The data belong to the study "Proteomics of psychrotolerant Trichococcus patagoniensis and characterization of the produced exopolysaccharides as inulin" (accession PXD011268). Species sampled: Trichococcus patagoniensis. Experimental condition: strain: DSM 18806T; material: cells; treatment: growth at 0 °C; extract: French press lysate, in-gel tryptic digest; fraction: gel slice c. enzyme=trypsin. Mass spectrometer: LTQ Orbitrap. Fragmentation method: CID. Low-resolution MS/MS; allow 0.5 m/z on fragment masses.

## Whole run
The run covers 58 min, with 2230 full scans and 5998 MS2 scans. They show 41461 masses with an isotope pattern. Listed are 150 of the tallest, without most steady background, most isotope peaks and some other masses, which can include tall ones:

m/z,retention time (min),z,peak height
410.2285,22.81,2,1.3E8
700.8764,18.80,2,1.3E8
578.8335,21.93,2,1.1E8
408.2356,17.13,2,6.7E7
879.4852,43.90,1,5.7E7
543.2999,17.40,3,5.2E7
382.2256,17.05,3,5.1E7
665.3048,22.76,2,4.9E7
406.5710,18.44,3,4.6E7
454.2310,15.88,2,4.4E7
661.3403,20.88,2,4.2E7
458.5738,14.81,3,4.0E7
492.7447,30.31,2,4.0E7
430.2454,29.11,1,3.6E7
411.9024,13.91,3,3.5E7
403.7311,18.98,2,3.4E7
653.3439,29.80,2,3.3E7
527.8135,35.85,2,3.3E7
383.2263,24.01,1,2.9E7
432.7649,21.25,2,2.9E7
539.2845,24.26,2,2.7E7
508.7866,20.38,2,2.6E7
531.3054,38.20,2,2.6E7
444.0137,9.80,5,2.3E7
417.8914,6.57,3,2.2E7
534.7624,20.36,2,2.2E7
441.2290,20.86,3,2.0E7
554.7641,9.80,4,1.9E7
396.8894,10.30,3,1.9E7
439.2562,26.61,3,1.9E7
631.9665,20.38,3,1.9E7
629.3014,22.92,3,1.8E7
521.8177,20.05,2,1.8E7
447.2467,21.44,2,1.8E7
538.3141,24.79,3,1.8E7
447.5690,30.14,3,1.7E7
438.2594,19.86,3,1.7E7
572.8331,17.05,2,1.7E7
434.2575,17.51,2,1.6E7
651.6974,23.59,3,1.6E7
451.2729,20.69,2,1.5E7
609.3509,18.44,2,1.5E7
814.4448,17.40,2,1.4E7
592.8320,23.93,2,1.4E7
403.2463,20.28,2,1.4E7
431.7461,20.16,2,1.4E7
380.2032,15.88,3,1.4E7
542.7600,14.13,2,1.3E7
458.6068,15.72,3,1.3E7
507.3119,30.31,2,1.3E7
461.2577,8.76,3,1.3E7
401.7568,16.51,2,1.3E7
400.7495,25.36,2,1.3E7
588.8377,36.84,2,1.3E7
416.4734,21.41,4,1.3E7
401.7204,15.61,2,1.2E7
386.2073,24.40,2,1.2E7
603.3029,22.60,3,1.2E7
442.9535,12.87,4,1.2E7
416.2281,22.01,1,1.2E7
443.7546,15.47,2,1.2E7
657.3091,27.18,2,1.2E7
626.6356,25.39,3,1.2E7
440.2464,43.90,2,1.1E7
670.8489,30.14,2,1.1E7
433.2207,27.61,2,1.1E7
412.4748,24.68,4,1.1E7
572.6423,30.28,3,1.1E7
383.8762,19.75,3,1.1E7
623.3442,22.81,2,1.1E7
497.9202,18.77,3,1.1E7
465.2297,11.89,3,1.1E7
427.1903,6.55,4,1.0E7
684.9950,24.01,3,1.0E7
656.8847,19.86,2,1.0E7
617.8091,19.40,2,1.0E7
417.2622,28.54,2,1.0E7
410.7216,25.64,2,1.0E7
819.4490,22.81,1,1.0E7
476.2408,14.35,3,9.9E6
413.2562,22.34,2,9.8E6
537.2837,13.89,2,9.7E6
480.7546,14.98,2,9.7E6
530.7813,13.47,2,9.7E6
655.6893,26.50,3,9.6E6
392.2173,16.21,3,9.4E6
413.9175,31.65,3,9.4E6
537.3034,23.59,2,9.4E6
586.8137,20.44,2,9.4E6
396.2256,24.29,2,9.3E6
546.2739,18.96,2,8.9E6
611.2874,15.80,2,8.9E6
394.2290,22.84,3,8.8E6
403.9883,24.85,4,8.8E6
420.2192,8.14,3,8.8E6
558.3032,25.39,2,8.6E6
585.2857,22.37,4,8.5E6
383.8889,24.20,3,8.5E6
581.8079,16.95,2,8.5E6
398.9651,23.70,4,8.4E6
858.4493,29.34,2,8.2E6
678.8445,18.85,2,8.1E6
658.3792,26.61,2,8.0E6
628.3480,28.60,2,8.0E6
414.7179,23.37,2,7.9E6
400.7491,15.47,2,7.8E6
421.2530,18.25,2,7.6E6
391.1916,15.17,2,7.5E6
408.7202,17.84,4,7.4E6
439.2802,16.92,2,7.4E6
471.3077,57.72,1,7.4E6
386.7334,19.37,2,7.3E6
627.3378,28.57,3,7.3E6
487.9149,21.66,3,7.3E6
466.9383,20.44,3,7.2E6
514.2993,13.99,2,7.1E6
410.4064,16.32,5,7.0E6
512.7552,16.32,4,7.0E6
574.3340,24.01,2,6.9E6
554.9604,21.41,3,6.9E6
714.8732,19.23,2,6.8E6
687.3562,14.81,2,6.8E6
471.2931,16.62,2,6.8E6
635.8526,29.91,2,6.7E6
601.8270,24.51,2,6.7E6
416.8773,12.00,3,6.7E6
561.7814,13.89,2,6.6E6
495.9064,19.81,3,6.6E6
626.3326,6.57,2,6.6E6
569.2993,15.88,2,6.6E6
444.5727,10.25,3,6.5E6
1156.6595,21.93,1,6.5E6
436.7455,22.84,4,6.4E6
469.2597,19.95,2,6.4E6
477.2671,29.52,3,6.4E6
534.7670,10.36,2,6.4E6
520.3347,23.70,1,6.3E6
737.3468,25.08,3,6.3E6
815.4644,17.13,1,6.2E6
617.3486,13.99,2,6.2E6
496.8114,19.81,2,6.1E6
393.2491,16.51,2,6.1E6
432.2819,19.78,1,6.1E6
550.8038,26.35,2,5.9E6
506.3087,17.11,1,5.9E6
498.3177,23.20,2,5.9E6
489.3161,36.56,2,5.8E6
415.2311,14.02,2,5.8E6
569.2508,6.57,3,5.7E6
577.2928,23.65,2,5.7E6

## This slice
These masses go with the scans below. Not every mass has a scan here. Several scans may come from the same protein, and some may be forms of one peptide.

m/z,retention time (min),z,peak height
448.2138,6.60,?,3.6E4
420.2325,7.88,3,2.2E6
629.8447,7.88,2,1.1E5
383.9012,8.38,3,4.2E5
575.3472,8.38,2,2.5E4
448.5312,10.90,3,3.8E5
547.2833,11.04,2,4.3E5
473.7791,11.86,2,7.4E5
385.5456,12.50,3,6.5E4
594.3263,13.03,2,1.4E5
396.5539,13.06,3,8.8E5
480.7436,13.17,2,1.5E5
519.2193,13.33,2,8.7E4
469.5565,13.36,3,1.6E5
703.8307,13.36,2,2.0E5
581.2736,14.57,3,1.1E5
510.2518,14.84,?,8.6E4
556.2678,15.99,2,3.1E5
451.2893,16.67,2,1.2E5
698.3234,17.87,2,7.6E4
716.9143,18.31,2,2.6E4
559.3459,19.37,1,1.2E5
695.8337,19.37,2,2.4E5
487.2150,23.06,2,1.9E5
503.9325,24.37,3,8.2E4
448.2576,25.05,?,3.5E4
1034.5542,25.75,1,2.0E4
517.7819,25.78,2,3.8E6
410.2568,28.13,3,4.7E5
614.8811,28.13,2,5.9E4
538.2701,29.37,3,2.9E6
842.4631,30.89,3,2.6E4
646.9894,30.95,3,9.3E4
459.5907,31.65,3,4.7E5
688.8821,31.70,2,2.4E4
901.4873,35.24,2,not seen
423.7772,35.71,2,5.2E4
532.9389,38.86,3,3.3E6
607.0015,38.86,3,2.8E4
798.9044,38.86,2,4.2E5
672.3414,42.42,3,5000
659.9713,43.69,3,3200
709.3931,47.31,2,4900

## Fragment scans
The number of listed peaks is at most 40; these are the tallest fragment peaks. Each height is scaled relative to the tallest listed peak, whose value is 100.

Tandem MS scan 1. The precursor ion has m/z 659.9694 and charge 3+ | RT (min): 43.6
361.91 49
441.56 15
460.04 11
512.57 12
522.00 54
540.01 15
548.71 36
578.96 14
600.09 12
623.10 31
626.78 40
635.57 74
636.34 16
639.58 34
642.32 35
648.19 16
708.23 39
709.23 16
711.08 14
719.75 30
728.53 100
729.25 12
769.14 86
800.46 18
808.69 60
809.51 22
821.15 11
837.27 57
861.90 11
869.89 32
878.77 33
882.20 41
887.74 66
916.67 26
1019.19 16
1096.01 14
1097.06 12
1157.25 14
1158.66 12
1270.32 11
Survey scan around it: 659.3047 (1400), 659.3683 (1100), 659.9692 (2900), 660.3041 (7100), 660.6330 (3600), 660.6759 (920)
Fragment ions:
y4: 361.91
y5: 522.00
y6: 708.23
y7: 821.15
y9++: 548.71
b8: 882.20
b8++: 441.56
b10: 1157.25
b10++: 578.96
b11: 1270.32
b11++: 635.57
b12++: 728.53
b13++: 808.69
b14++: 837.27
b15++: 887.74
b16++: 916.67
b9-H2O++: 512.57
b11-H2O++: 626.78
b12-H2O++: 719.75
b15-H2O++: 878.77
y8-NH3++ or y8-H2O++: 460.04
y9-NH3++ or y9-H2O++: 540.01
b7 or y13++: 769.14
y6 isotope: 709.23
Peptide call: SHESTNILC[Carbamidomethyl]DLWC[Carbamidomethyl]GTGK (very high, 99%)
From: L-ascorbate 6-phosphate lactonase (C8U37_11529, A0A2T5IGN2)

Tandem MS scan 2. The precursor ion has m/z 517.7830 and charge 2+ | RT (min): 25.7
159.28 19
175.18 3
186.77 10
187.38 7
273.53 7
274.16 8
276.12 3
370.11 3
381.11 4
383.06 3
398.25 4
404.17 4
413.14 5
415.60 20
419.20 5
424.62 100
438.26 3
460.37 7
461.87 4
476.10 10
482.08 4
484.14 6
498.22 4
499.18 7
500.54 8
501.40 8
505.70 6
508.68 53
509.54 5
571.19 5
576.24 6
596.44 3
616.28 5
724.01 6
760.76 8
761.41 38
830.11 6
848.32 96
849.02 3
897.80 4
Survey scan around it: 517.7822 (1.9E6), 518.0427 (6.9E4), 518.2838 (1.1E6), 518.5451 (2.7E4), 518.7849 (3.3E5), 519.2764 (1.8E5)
Fragment ions:
y2: 276.12
y3: 404.17
y6: 761.41
y6++: 381.11
y7: 848.32
y7++: 424.62
b2: 186.77
b3: 274.16
b5: 484.14
y7-H2O++: 415.60
a2: 159.28
precursor-H2O++: 508.68
Peptide call: SVSPLFQEK (very high, 98%)
From: Ribose-phosphate pyrophosphokinase (prs, A0A2T5IPA8)

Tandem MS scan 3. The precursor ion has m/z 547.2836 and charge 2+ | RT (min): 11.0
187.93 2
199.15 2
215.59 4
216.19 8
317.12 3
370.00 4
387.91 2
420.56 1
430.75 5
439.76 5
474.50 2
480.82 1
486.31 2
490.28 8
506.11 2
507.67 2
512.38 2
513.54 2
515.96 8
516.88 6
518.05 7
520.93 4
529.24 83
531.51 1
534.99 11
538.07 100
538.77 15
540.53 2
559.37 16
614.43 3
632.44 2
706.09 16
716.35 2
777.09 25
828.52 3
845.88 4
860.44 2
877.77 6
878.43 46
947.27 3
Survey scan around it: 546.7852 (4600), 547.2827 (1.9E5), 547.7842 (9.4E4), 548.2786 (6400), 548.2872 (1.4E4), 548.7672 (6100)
Fragment ions:
y5: 559.37
y6: 706.09
y7: 777.09
y8: 878.43
y8++: 439.76
y9++: 490.28
b2: 216.19
b3: 317.12
b4: 387.91
b5: 534.99
b9: 947.27
b4-H2O: 370.00
b5-NH3: 518.05
a2: 187.93
precursor-H2O++: 538.07
Peptide call: NTTAM[Oxidation]PTITK (very high, 99%)
From: Oligopeptide transport system permease protein (C8U37_10836, A0A2T5IKX8)

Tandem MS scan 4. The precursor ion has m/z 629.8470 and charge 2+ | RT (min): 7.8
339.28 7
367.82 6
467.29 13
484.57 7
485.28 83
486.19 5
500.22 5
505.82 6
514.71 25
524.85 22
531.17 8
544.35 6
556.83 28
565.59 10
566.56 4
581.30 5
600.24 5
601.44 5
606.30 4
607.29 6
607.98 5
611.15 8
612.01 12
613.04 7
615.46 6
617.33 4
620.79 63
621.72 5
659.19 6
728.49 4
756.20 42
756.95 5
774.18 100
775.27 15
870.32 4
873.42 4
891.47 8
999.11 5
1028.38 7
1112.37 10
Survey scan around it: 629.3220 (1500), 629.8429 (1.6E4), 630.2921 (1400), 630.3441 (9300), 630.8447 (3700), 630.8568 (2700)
Fragment ions:
y4: 485.28
y5: 600.24
y6: 728.49
y7: 891.47
y8: 1028.38
y8++: 514.71
b4: 531.17
b5: 659.19
b6: 774.18
b9: 1112.37
b9++: 556.83
y4-H2O: 467.29
y7-H2O: 873.42
b6-H2O: 756.20
precursor-H2O++: 620.79
y4 isotope: 486.19
b6 isotope: 775.27
Peptide call: TEHYKDPKLK (very high, 99%)
From: Ribose-phosphate pyrophosphokinase (prs, A0A2T5IPA8)

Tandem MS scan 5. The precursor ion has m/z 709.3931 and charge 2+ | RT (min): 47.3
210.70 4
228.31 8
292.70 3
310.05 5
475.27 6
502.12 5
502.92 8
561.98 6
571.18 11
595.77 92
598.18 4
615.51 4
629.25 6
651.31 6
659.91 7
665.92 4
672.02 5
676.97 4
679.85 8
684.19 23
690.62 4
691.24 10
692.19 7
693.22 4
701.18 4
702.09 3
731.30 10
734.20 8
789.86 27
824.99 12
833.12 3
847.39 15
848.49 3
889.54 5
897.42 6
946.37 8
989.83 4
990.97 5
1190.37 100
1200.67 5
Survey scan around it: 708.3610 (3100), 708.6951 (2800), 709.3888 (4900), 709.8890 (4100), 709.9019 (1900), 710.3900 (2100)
Fragment ions:
y6: 734.20
y7: 847.39
y8: 946.37
y10: 1190.37
y10++: 595.77
y11++: 659.91
b5: 571.18
b6: 684.19
y7 isotope: 848.49
Peptide call: VQPFVIDPFEVK (high, 90%)
From: L-ascorbate 6-phosphate lactonase (C8U37_11529, A0A2T5IGN2)

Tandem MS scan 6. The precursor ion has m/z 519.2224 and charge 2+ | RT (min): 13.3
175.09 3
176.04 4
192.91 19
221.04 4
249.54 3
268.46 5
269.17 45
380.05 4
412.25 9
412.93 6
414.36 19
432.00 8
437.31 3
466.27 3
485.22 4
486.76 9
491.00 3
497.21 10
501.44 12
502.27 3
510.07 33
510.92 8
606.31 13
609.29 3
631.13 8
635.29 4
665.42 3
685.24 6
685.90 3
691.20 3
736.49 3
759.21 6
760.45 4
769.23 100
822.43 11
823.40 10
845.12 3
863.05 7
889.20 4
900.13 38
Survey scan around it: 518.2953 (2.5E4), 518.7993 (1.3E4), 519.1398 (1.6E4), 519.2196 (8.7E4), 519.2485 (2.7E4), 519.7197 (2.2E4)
Fragment ions:
y1: 175.09
y5: 606.31
y6: 769.23
y7: 900.13
b2: 269.17
b3: 432.00
b7: 863.05
b7-H2O: 845.12
precursor-H2O++: 510.07
Peptide call: HMYGMNER (high, 95%)
From: Small ribosomal subunit protein uS4 (rpsD, A0A2T5IR70)

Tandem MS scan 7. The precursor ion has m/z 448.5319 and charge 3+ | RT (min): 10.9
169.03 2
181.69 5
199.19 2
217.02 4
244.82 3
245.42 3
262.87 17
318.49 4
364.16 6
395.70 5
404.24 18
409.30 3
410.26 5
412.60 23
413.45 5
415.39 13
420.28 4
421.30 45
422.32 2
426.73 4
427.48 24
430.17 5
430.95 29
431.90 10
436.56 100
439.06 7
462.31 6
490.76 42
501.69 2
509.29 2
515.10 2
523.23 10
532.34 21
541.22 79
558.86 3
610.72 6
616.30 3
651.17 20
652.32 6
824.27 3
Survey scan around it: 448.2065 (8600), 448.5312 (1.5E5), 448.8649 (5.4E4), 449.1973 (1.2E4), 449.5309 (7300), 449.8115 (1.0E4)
Fragment ions:
y7: 824.27
y7++: 412.60
y8++: 462.31
y9++: 490.76
y10++: 541.22
b2: 262.87
b3: 364.16
b4: 421.30
y10-H2O++: 532.34
b4 isotope: 422.32
Peptide call: DM[Oxidation]TGVGMM[Oxidation]DAKR (moderate, 80%); or DM[Oxidation]TGVGM[Oxidation]MDAKR (very low, 20%)
Same sequence; the site is what is uncertain.
From: Elongation factor Ts (tsf, A0A2T5IK99)

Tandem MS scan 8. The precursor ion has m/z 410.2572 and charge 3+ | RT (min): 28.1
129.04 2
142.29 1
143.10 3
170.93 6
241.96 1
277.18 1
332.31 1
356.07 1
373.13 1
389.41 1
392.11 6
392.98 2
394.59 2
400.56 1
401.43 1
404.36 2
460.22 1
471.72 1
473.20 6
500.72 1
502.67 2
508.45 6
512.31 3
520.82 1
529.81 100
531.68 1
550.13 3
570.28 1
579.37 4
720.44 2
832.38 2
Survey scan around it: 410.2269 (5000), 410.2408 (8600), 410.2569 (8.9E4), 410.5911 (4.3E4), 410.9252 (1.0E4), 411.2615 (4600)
Fragment ions:
y8++: 473.20
y9++: 529.81
y10++: 579.37
b2: 170.93
a2: 143.10
Peptide call: AVLITDKDLIK (very high, 99%)
From: Lactaldehyde reductase (C8U37_110110, A0A2T5IK45)

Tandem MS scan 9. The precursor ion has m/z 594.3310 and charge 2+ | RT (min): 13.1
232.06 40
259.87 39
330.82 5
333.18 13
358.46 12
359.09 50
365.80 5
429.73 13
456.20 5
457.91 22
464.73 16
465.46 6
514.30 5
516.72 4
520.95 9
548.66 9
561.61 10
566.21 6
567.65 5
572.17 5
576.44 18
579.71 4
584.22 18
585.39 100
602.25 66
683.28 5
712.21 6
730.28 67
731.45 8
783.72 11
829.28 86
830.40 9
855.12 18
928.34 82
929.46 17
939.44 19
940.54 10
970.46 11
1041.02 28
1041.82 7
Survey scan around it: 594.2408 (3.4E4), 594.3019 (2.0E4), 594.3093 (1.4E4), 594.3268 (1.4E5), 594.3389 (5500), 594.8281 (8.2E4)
Fragment ions:
y3: 333.18
y6: 602.25
y7: 730.28
y7++: 365.80
y8: 829.28
y9: 928.34
y9++: 464.73
y10++: 514.30
b2: 259.87
b3: 359.09
b4: 457.91
b6: 683.28
b8: 855.12
y6-H2O: 584.22
a2: 232.06
a3: 330.82
precursor-H2O++: 585.39
y7 isotope: 731.45
y8 isotope: 830.40
y9 isotope: 929.46
Peptide call: C[Carbamidomethyl]VVVKPGDSVK (very high, 99%)
From: L-ascorbate 6-phosphate lactonase (C8U37_11529, A0A2T5IGN2)

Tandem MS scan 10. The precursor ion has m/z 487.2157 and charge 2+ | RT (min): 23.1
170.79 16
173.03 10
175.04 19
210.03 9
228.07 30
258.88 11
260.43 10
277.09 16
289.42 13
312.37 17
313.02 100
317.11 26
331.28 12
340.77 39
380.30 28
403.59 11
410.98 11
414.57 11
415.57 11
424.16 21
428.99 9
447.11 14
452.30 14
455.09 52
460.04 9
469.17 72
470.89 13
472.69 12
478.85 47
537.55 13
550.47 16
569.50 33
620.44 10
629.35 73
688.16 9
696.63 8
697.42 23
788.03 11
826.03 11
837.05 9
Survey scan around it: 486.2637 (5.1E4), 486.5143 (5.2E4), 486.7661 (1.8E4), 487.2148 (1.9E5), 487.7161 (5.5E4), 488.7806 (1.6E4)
Fragment ions:
y1: 175.04
y4: 550.47
y5: 697.42
b2: 277.09
b3: 424.16
Peptide call: M[Oxidation]EFNFNR (very high, 99%)
From: L-ascorbate 6-phosphate lactonase (C8U37_11529, A0A2T5IGN2)

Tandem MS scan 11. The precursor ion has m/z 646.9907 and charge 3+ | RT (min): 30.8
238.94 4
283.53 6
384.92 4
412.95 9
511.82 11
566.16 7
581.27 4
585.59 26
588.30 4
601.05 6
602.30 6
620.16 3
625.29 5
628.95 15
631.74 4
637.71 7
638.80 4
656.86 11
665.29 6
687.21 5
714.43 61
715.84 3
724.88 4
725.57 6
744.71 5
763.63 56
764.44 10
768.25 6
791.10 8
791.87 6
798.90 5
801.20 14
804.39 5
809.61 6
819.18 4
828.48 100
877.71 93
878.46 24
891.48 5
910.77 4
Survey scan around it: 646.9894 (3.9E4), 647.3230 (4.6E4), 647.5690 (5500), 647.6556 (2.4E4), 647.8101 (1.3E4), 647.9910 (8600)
Fragment ions:
y4: 566.16
y4++: 283.53
y5: 665.29
y11++: 656.86
y12++: 714.43
y13++: 763.63
y14++: 828.48
y15++: 877.71
y15+++: 585.59
b4: 412.95
b5: 511.82
b11++: 602.30
b12++: 637.71
b13++: 687.21
b14++: 744.71
b12-H2O++ or b12-NH3++: 628.95
Peptide call: ALVEVDGDM[Oxidation]EKAVDYLR (very high, 99%)
From: Elongation factor Ts (tsf, A0A2T5IK99)

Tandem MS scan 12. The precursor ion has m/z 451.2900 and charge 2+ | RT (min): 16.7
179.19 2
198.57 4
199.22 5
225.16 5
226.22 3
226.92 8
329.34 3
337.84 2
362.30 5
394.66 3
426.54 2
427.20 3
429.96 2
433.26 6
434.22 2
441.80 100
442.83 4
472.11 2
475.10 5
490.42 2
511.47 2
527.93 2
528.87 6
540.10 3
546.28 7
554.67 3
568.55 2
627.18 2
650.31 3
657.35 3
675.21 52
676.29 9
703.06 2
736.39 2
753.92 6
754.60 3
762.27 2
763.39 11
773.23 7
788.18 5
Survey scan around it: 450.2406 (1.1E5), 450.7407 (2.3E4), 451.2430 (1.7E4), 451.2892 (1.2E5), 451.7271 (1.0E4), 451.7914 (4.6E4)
Fragment ions:
y4: 475.10
y5: 546.28
y6: 675.21
y7: 788.18
y7++: 394.66
b2: 226.92
b4: 427.20
b5: 540.10
b6: 627.18
y6-H2O: 657.35
precursor-H2O++: 441.80
y6 isotope: 676.29
Peptide call: LLEAISKK (very high, 99%)
From: Beta-ketoacyl-[acyl-carrier-protein] synthase III (fabH, A0A2T5IKG6)

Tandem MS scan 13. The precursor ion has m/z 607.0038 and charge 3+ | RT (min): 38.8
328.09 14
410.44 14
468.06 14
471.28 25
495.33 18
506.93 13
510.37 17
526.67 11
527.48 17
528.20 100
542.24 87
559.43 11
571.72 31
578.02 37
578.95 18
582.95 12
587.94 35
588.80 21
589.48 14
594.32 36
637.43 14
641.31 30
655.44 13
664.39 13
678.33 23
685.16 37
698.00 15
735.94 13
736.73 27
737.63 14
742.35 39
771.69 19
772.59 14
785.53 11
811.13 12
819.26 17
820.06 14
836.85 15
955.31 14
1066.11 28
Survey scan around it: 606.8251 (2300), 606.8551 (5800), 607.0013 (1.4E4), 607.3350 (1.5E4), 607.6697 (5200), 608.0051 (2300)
Fragment ions:
y5: 495.33
y10++: 527.48
b4: 468.06
b10++: 542.24
b16++: 836.85
Peptide call: KPNQQGLFGIIQGAGYK (high, 90%)
From: Queuine tRNA-ribosyltransferase (tgt, A0A2T5I7Z8)

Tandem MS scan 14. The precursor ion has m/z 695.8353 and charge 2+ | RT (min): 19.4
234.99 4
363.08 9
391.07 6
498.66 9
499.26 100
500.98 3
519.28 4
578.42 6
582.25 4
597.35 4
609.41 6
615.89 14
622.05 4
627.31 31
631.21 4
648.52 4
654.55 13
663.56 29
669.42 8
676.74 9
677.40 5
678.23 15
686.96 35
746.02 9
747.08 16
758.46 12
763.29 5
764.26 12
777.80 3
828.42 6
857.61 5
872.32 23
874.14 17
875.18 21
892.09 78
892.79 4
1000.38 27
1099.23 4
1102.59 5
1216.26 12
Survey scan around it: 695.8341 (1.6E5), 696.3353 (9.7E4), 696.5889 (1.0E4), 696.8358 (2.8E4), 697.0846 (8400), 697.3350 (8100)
Fragment ions:
y4: 499.26
y5: 627.31
y6: 758.46
y7: 872.32
y8: 1000.38
b2: 234.99
b4: 391.07
b5: 519.28
b7: 764.26
b8: 892.09
y5-H2O: 609.41
b8-H2O: 874.14
b8-NH3: 875.18
a4: 363.08
precursor-H2O++: 686.96
Peptide call: M[Oxidation]SGVQNMQPNLR (very high, 99%)
From: L-ascorbate 6-phosphate lactonase (C8U37_11529, A0A2T5IGN2)

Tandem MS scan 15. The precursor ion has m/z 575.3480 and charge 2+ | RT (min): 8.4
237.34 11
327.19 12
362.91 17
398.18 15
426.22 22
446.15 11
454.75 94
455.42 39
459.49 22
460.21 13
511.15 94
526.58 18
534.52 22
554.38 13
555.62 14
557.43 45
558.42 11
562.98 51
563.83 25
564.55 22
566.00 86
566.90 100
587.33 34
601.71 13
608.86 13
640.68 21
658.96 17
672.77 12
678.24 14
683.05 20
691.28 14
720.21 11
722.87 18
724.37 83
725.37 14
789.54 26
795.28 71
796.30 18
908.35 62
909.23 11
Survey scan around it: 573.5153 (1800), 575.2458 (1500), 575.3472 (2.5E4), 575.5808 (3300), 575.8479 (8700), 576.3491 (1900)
Fragment ions:
y5: 587.33
y6: 724.37
y6++: 362.91
y7: 795.28
y8: 908.35
y8++: 454.75
y9++: 511.15
b4: 426.22
b6: 691.28
a3: 327.19
a4 or y7++: 398.18
precursor-H2O++: 566.00
y6 isotope: 725.37
y7 isotope: 796.30
y8 isotope: 909.23
Peptide call: KILAHQANVR (very high, 99%)
From: Beta-ketoacyl-[acyl-carrier-protein] synthase III (fabH, A0A2T5IKG6)

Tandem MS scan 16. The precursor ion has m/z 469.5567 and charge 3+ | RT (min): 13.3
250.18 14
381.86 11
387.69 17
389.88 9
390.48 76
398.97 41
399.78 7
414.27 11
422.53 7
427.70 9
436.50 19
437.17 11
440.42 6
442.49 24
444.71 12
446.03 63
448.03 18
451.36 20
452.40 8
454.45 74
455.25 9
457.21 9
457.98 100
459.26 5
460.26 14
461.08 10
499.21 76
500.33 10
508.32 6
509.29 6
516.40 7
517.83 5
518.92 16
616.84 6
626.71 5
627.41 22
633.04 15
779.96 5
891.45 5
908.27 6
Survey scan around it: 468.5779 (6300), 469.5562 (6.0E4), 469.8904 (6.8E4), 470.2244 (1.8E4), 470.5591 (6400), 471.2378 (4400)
Compared with scan 14, this peptide measures about 15.99 Da heavier. The peaks in common include that scan's b5, y4 and y5. Moved by the same mass: that scan's b8 to 908.27.
Fragment ions:
y4: 499.21
y4++: 250.18
y5: 627.41
y6++: 387.69
y7++: 444.71
b5: 518.92
b6: 633.04
b7++: 390.48
b8: 908.27
b8++: 454.45
b11++: 616.84
y4 isotope: 500.33
Peptide call: M[Oxidation]SGVQNM[Oxidation]QPNLR (high, 90%)
From: L-ascorbate 6-phosphate lactonase (C8U37_11529, A0A2T5IGN2)

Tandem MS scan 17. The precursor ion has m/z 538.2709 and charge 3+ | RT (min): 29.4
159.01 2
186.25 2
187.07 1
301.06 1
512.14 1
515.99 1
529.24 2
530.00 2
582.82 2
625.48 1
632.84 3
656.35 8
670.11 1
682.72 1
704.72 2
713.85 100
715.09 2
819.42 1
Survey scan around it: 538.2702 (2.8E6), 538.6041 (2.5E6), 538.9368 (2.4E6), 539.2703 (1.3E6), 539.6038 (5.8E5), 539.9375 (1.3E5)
Fragment ions:
y10++: 582.82
y11++: 656.35
y12++: 713.85
y12-H2O++: 704.72
a2: 159.01
Peptide call: SVDFAEEVM[Oxidation]SQVKK (low, 60%); or another sequence or form (low, 40%)
From: Elongation factor Ts (tsf, A0A2T5IK99), if the peptide is right

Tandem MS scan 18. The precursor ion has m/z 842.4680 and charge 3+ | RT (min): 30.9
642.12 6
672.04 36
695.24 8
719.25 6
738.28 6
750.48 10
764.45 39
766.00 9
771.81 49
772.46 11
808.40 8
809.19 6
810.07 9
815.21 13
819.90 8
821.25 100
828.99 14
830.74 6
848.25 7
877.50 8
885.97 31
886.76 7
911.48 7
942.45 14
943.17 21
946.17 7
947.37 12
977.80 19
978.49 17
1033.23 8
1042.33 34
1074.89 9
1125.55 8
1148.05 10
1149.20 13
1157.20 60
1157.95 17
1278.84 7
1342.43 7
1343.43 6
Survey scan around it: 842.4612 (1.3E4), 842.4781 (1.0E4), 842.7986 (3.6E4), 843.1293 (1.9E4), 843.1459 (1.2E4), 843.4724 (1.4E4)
Fragment ions:
y6: 719.25
y8: 947.37
y12++: 672.04
y14++: 764.45
y15++: 828.99
y16++: 885.97
y17++: 942.45
y18++: 977.80
y19++: 1042.33
y21++: 1157.20
y21+++: 771.81
b21++ or y21-H2O++: 1148.05
Peptide call: VLTEQALNEGKPANIVEKM[Oxidation]IVGR (very high, 99%)
From: Elongation factor Ts (tsf, A0A2T5IK99)

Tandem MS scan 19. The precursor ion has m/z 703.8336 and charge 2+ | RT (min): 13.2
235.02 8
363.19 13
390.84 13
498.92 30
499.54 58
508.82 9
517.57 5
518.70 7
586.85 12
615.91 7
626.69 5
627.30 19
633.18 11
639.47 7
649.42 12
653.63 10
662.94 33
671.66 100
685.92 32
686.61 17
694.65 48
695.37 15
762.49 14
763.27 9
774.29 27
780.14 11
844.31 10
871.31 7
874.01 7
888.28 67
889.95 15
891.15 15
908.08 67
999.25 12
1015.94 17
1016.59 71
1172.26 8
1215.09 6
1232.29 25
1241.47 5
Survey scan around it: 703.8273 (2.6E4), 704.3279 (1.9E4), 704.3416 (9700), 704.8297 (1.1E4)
Same neutral mass as scan 16, in a different charge state and at about the same time. The peaks in common include that scan's b6, b8, y4 and y5.
Fragment ions:
y4: 498.92
y5: 627.30
y6: 774.29
y7: 888.28
y8: 1016.59
y8++: 508.82
y10: 1172.26
y10++: 586.85
b2: 235.02
b4: 390.84
b6: 633.18
b7: 780.14
b8: 908.08
b11: 1232.29
y7-NH3: 871.31
y8-NH3: 999.25
y11-H2O: 1241.47
b6-NH3: 615.91
b8-NH3: 891.15
a4: 363.19
precursor-H2O++: 694.65
Peptide call: M[Oxidation]SGVQNM[Oxidation]QPNLR (very high, 99%)
From: L-ascorbate 6-phosphate lactonase (C8U37_11529, A0A2T5IGN2)

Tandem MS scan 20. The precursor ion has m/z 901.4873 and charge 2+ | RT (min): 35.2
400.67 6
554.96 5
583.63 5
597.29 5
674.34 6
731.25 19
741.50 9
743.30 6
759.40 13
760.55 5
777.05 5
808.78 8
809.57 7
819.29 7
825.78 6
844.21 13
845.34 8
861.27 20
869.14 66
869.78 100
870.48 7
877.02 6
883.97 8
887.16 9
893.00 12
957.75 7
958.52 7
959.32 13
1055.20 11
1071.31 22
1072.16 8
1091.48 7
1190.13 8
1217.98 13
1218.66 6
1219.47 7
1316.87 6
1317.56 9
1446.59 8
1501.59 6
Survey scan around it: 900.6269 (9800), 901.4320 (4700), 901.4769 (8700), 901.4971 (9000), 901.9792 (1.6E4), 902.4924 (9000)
Fragment ions:
y6: 674.34
y8: 844.21
y11: 1218.66
y12: 1317.56
y13: 1446.59
y14++: 759.40
y15++: 808.78
b9: 958.52
y7 or b7: 731.25
b10 or y10: 1071.31
Peptide call: ANVAEVM[Oxidation]NIIGNVEGKK (very high, 99%)
From: Ribose-phosphate pyrophosphokinase (prs, A0A2T5IPA8)

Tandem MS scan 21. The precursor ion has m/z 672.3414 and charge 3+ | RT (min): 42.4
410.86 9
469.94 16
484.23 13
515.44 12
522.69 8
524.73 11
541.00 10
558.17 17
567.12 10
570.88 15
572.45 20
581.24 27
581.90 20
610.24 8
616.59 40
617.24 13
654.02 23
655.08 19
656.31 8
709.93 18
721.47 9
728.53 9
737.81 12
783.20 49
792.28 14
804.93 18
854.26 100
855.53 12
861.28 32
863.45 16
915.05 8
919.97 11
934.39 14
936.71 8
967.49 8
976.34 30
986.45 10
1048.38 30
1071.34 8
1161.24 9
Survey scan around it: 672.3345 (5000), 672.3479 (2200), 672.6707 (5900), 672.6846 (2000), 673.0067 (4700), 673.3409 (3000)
Fragment ions:
y6: 783.20
y7: 854.26
y8: 967.49
y8++: 484.23
b5: 558.17
b7++: 410.86
b9: 1048.38
b9++: 524.73
b10: 1161.24
b10++: 581.24
b11++: 616.59
b14++: 804.93
b15++: 861.28
y9++ or b5-NH3: 541.00
Peptide call: GKM[Oxidation]PQDM[Oxidation]DLIAVNYLFK (very high, 99%)
From: L-ascorbate 6-phosphate lactonase (C8U37_11529, A0A2T5IGN2)

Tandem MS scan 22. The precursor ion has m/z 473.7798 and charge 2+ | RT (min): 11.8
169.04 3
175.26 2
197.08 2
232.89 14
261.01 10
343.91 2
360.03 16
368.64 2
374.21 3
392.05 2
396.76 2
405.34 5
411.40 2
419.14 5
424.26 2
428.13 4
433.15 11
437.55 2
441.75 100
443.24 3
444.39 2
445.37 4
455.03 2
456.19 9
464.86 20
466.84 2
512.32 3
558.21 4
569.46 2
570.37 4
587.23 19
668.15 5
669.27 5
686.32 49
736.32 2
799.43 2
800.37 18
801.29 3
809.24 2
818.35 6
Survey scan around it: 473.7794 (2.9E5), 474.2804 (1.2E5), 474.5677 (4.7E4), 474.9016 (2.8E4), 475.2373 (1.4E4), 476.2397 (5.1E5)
Fragment ions:
y3: 374.21
y5: 587.23
y6: 686.32
y7: 799.43
b3: 360.03
b7: 800.37
y4-H2O: 512.32
a2: 232.89
y2 or b2: 261.01
precursor-H2O++: 464.86
b7 isotope: 801.29
Peptide call: M[Oxidation]IVGRLNK (very high, 99%)
From: Elongation factor Ts (tsf, A0A2T5IK99)

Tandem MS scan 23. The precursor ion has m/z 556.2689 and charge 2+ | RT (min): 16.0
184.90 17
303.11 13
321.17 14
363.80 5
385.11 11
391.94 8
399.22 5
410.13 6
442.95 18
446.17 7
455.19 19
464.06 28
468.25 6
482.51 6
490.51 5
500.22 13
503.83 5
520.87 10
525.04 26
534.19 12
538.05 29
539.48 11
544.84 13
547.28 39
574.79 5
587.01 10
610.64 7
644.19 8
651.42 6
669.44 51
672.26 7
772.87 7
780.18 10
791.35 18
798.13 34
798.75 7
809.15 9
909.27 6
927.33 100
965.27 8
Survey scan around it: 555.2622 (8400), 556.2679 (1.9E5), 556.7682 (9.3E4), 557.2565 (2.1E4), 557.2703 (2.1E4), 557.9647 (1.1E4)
Fragment ions:
y3: 321.17
y4: 468.25
y5: 525.04
y7: 669.44
y8: 798.13
y9: 927.33
y9++: 464.06
y10++: 520.87
b2: 184.90
b4: 442.95
b5: 500.22
b6: 587.01
b7: 644.19
b8: 791.35
b10: 965.27
y3-H2O: 303.11
y8-H2O: 780.18
y9-H2O: 909.27
y9-H2O++: 455.19
precursor-H2O++: 547.28
Peptide call: ALEEGSGFSSK (very high, 99%)
From: AGZA family xanthine/uracil permease-like MFS transporter (C8U37_10565, A0A2T5IMZ1)

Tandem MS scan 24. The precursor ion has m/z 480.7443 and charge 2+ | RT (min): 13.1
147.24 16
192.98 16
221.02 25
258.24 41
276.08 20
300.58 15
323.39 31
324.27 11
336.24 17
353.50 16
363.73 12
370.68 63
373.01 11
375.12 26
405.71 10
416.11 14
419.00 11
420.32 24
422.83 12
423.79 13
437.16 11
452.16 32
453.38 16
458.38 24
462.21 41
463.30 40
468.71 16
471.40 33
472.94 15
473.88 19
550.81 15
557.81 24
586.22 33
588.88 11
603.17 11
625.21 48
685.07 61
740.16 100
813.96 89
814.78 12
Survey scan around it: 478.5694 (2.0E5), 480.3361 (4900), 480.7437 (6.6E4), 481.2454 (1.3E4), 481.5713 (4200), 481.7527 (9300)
Fragment ions:
y1: 147.24
y2: 276.08
y3: 375.12
y5: 625.21
y6: 740.16
y6++: 370.68
y7++: 452.16
b2: 221.02
b3: 336.24
b4: 472.94
b5: 586.22
b6: 685.07
a2: 192.98
precursor-H2O++: 471.40
Peptide call: GYDHIVEK (very high, 99%)
From: UDP-N-acetylglucosamine 1-carboxyvinyltransferase (murA, A0A2T5IF24)

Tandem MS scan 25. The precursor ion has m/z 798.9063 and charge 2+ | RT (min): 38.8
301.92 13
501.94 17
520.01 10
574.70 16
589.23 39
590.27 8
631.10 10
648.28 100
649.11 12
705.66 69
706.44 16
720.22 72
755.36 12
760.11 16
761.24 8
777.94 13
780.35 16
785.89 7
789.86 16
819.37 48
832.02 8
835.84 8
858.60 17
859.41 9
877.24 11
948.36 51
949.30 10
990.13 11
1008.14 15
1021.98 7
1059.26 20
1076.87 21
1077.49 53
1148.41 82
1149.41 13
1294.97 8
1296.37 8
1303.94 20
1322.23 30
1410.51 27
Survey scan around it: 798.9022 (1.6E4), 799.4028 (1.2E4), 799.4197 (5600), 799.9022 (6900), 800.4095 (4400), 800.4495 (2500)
Fragment ions:
y5: 589.23
y6: 720.22
y7: 819.37
y8: 948.36
y9: 1077.49
y10: 1148.41
y10++: 574.70
y11++: 648.28
y12: 1410.51
y12++: 705.66
y13++: 755.36
b3: 301.92
b5: 520.01
b6: 649.11
b8: 877.24
b9: 1008.14
b6-H2O: 631.10
b7-H2O: 760.11
precursor-H2O++: 789.86
y5 isotope: 590.27
b7-H2O isotope: 761.24
y8 isotope: 949.30
y10 isotope: 1149.41
Peptide call: SVDFAEEVMSQVKK (very high, 99%)
From: Elongation factor Ts (tsf, A0A2T5IK99)

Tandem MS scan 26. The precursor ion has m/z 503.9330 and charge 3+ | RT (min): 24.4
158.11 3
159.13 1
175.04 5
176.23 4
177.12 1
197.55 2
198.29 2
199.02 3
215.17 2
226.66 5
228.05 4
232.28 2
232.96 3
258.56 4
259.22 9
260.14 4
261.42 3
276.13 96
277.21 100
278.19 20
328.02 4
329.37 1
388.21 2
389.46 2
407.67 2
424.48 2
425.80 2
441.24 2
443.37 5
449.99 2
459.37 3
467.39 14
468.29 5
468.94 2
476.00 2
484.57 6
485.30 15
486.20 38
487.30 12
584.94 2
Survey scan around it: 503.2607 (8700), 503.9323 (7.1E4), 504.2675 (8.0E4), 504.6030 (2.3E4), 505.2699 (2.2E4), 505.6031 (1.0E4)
Fragment ions: none made
Peptide call: not identified

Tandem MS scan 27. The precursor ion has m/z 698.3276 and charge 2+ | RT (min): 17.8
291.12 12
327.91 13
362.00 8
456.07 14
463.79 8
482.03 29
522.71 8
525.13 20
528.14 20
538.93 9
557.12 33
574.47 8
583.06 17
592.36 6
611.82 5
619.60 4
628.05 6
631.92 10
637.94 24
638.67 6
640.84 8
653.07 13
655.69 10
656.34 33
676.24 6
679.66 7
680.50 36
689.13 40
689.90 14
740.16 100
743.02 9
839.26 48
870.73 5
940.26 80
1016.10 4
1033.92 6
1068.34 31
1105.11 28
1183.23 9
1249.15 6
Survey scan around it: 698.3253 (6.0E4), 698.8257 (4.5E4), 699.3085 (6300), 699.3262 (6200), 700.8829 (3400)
Fragment ions:
y3: 291.12
y4: 362.00
y5: 525.13
y6: 653.07
y7: 740.16
y8: 839.26
y9: 940.26
y10: 1068.34
y11: 1183.23
y11++: 592.36
y12++: 640.84
b3: 327.91
b4: 456.07
b5: 557.12
b6: 656.34
b7: 743.02
b10: 1105.11
b12: 1249.15
y11-H2O++: 583.06
y12-H2O++: 631.92
b5-H2O: 538.93
b6-H2O: 637.94
b9-H2O: 1016.10
a6: 628.05
precursor-H2O++: 689.13
Peptide call: DPDQTVSQYAGSK (very high, 99%)
From: Elongation factor Ts (tsf, A0A2T5IK99)

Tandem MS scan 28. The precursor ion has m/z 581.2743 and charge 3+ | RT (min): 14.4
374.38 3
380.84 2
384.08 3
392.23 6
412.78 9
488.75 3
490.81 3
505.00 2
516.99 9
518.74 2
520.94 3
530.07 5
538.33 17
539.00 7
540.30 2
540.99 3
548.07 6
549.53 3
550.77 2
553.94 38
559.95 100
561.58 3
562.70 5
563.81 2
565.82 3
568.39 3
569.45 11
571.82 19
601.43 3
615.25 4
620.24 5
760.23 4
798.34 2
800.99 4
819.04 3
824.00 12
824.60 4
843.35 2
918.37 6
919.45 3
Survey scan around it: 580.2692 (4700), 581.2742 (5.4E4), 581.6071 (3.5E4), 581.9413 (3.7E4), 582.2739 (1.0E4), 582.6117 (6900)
Fragment ions:
y5: 620.24
y7++: 412.78
y9++: 490.81
y14+++: 538.33
b8: 918.37
b8 isotope: 919.45
Peptide call: ELRDM[Oxidation]TGVGM[Oxidation]MDAKR (moderate, 80%); or ELRDM[Oxidation]TGVGMM[Oxidation]DAKR (very low, 10%)
Same sequence; the site is what is uncertain.
From: Elongation factor Ts (tsf, A0A2T5IK99)

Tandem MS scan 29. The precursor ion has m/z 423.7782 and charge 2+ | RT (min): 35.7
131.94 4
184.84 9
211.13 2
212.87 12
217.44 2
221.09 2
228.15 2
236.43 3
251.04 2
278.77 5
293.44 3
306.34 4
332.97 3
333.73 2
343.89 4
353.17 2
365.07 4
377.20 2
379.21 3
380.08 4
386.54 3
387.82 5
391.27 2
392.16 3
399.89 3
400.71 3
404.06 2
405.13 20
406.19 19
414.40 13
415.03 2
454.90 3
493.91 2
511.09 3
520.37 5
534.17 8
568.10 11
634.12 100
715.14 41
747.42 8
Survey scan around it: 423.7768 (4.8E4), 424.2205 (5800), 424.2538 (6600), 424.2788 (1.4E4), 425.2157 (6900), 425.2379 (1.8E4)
Fragment ions:
y1: 131.94
y2: 278.77
y3: 392.16
y5: 634.12
y6: 747.42
b2: 212.87
b4: 454.90
b5: 568.10
b6: 715.14
a2: 184.84
precursor-H2O++: 414.40
Peptide call: VINKIFL (very high, 99%)
From: Putative AlkP superfamily pyrophosphatase or phosphodiesterase (C8U37_105115, A0A2T5IN20)

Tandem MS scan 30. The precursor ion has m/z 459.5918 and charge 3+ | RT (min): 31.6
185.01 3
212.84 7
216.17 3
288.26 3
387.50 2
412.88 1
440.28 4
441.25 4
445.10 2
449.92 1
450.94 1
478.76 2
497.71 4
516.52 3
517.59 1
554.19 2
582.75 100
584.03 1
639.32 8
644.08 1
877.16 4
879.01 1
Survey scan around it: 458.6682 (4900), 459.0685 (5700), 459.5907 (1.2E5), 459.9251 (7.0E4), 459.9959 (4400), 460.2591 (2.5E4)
Fragment ions:
y7++: 440.28
y8++: 497.71
y10++: 582.75
y11++: 639.32
b2: 212.84
b9-H2O++: 478.76
a2: 185.01
Peptide call: VLGIDPIEHDIR (very high, 99%)
From: Glycine--tRNA ligase alpha subunit (glyQ, A0A2T5IKB3)

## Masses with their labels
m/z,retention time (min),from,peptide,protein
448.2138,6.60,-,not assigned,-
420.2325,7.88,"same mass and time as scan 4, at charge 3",TEHYKDPKLK,prs
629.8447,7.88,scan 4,TEHYKDPKLK,prs
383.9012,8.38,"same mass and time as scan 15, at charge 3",KILAHQANVR,fabH
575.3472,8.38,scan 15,KILAHQANVR,fabH
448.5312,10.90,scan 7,DM[Oxidation]TGVGMM[Oxidation]DAKR (site uncertain),tsf
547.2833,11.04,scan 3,NTTAM[Oxidation]PTITK,Oligopeptide transport system permease protein (A0A2T5IKX8)
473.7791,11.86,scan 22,M[Oxidation]IVGRLNK,tsf
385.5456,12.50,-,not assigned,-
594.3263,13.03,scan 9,C[Carbamidomethyl]VVVKPGDSVK,L-ascorbate 6-phosphate lactonase (A0A2T5IGN2)
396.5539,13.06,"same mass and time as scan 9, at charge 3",C[Carbamidomethyl]VVVKPGDSVK,L-ascorbate 6-phosphate lactonase (A0A2T5IGN2)
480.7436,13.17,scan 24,GYDHIVEK,murA
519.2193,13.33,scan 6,HMYGMNER,rpsD
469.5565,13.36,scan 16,M[Oxidation]SGVQNM[Oxidation]QPNLR,L-ascorbate 6-phosphate lactonase (A0A2T5IGN2)
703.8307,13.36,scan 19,M[Oxidation]SGVQNM[Oxidation]QPNLR,L-ascorbate 6-phosphate lactonase (A0A2T5IGN2)
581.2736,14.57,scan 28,ELRDM[Oxidation]TGVGM[Oxidation]MDAKR (site uncertain),tsf
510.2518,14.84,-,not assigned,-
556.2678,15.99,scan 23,ALEEGSGFSSK,AGZA family xanthine/uracil permease-like MFS transporter (A0A2T5IMZ1)
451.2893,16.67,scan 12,LLEAISKK,fabH
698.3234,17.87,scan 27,DPDQTVSQYAGSK,tsf
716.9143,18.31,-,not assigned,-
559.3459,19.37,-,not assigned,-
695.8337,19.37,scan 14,M[Oxidation]SGVQNMQPNLR,L-ascorbate 6-phosphate lactonase (A0A2T5IGN2)
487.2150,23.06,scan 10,M[Oxidation]EFNFNR,L-ascorbate 6-phosphate lactonase (A0A2T5IGN2)
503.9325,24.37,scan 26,not assigned,-
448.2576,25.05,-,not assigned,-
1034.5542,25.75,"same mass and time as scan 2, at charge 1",SVSPLFQEK,prs
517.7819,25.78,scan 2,SVSPLFQEK,prs
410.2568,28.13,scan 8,AVLITDKDLIK,Lactaldehyde reductase (A0A2T5IK45)
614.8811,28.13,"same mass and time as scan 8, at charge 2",AVLITDKDLIK,Lactaldehyde reductase (A0A2T5IK45)
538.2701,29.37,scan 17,SVDFAEEVM[Oxidation]SQVKK (uncertain),"tsf, if the peptide is right"
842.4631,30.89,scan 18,VLTEQALNEGKPANIVEKM[Oxidation]IVGR,tsf
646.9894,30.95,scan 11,ALVEVDGDM[Oxidation]EKAVDYLR,tsf
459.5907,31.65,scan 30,VLGIDPIEHDIR,glyQ
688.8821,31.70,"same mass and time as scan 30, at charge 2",VLGIDPIEHDIR,glyQ
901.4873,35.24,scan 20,ANVAEVM[Oxidation]NIIGNVEGKK,prs
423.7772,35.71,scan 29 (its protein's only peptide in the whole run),VINKIFL,Putative AlkP superfamily pyrophosphatase or phosphodiesterase (A0A2T5IN20) (rests on one peptide)
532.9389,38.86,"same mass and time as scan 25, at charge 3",SVDFAEEVMSQVKK,tsf
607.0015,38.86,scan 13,KPNQQGLFGIIQGAGYK,tgt
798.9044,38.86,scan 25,SVDFAEEVMSQVKK,tsf
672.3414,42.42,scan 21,GKM[Oxidation]PQDM[Oxidation]DLIAVNYLFK,L-ascorbate 6-phosphate lactonase (A0A2T5IGN2)
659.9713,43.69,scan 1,SHESTNILC[Carbamidomethyl]DLWC[Carbamidomethyl]GTGK,L-ascorbate 6-phosphate lactonase (A0A2T5IGN2)
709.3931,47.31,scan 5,VQPFVIDPFEVK,L-ascorbate 6-phosphate lactonase (A0A2T5IGN2)

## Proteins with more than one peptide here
- Scans 1, 5, 9, 10, 14, 16, 19 and 21: 6 peptides of L-ascorbate 6-phosphate lactonase (C8U37_11529, A0A2T5IGN2). These scans cover residues 52-68, 85-108, 161-171, 199-215 and 330-336 of its 354 residues.
- Scans 2, 4 and 20: 3 peptides of Ribose-phosphate pyrophosphokinase (prs, A0A2T5IPA8). These scans cover residues 2-11, 205-221 and 313-321 of its 326 residues.
- Scans 7, 11, 18, 22, 25, 27 and 28: 7 peptides of Elongation factor Ts (tsf, A0A2T5IK99). These scans cover residues 11-42, 208-233, 248-260 and 280-293 of its 293 residues. Scan 17 may belong here too.
- Scans 12 and 15: 2 peptides of Beta-ketoacyl-[acyl-carrier-protein] synthase III (fabH, A0A2T5IKG6). These scans cover residues 247-264 of its 327 residues.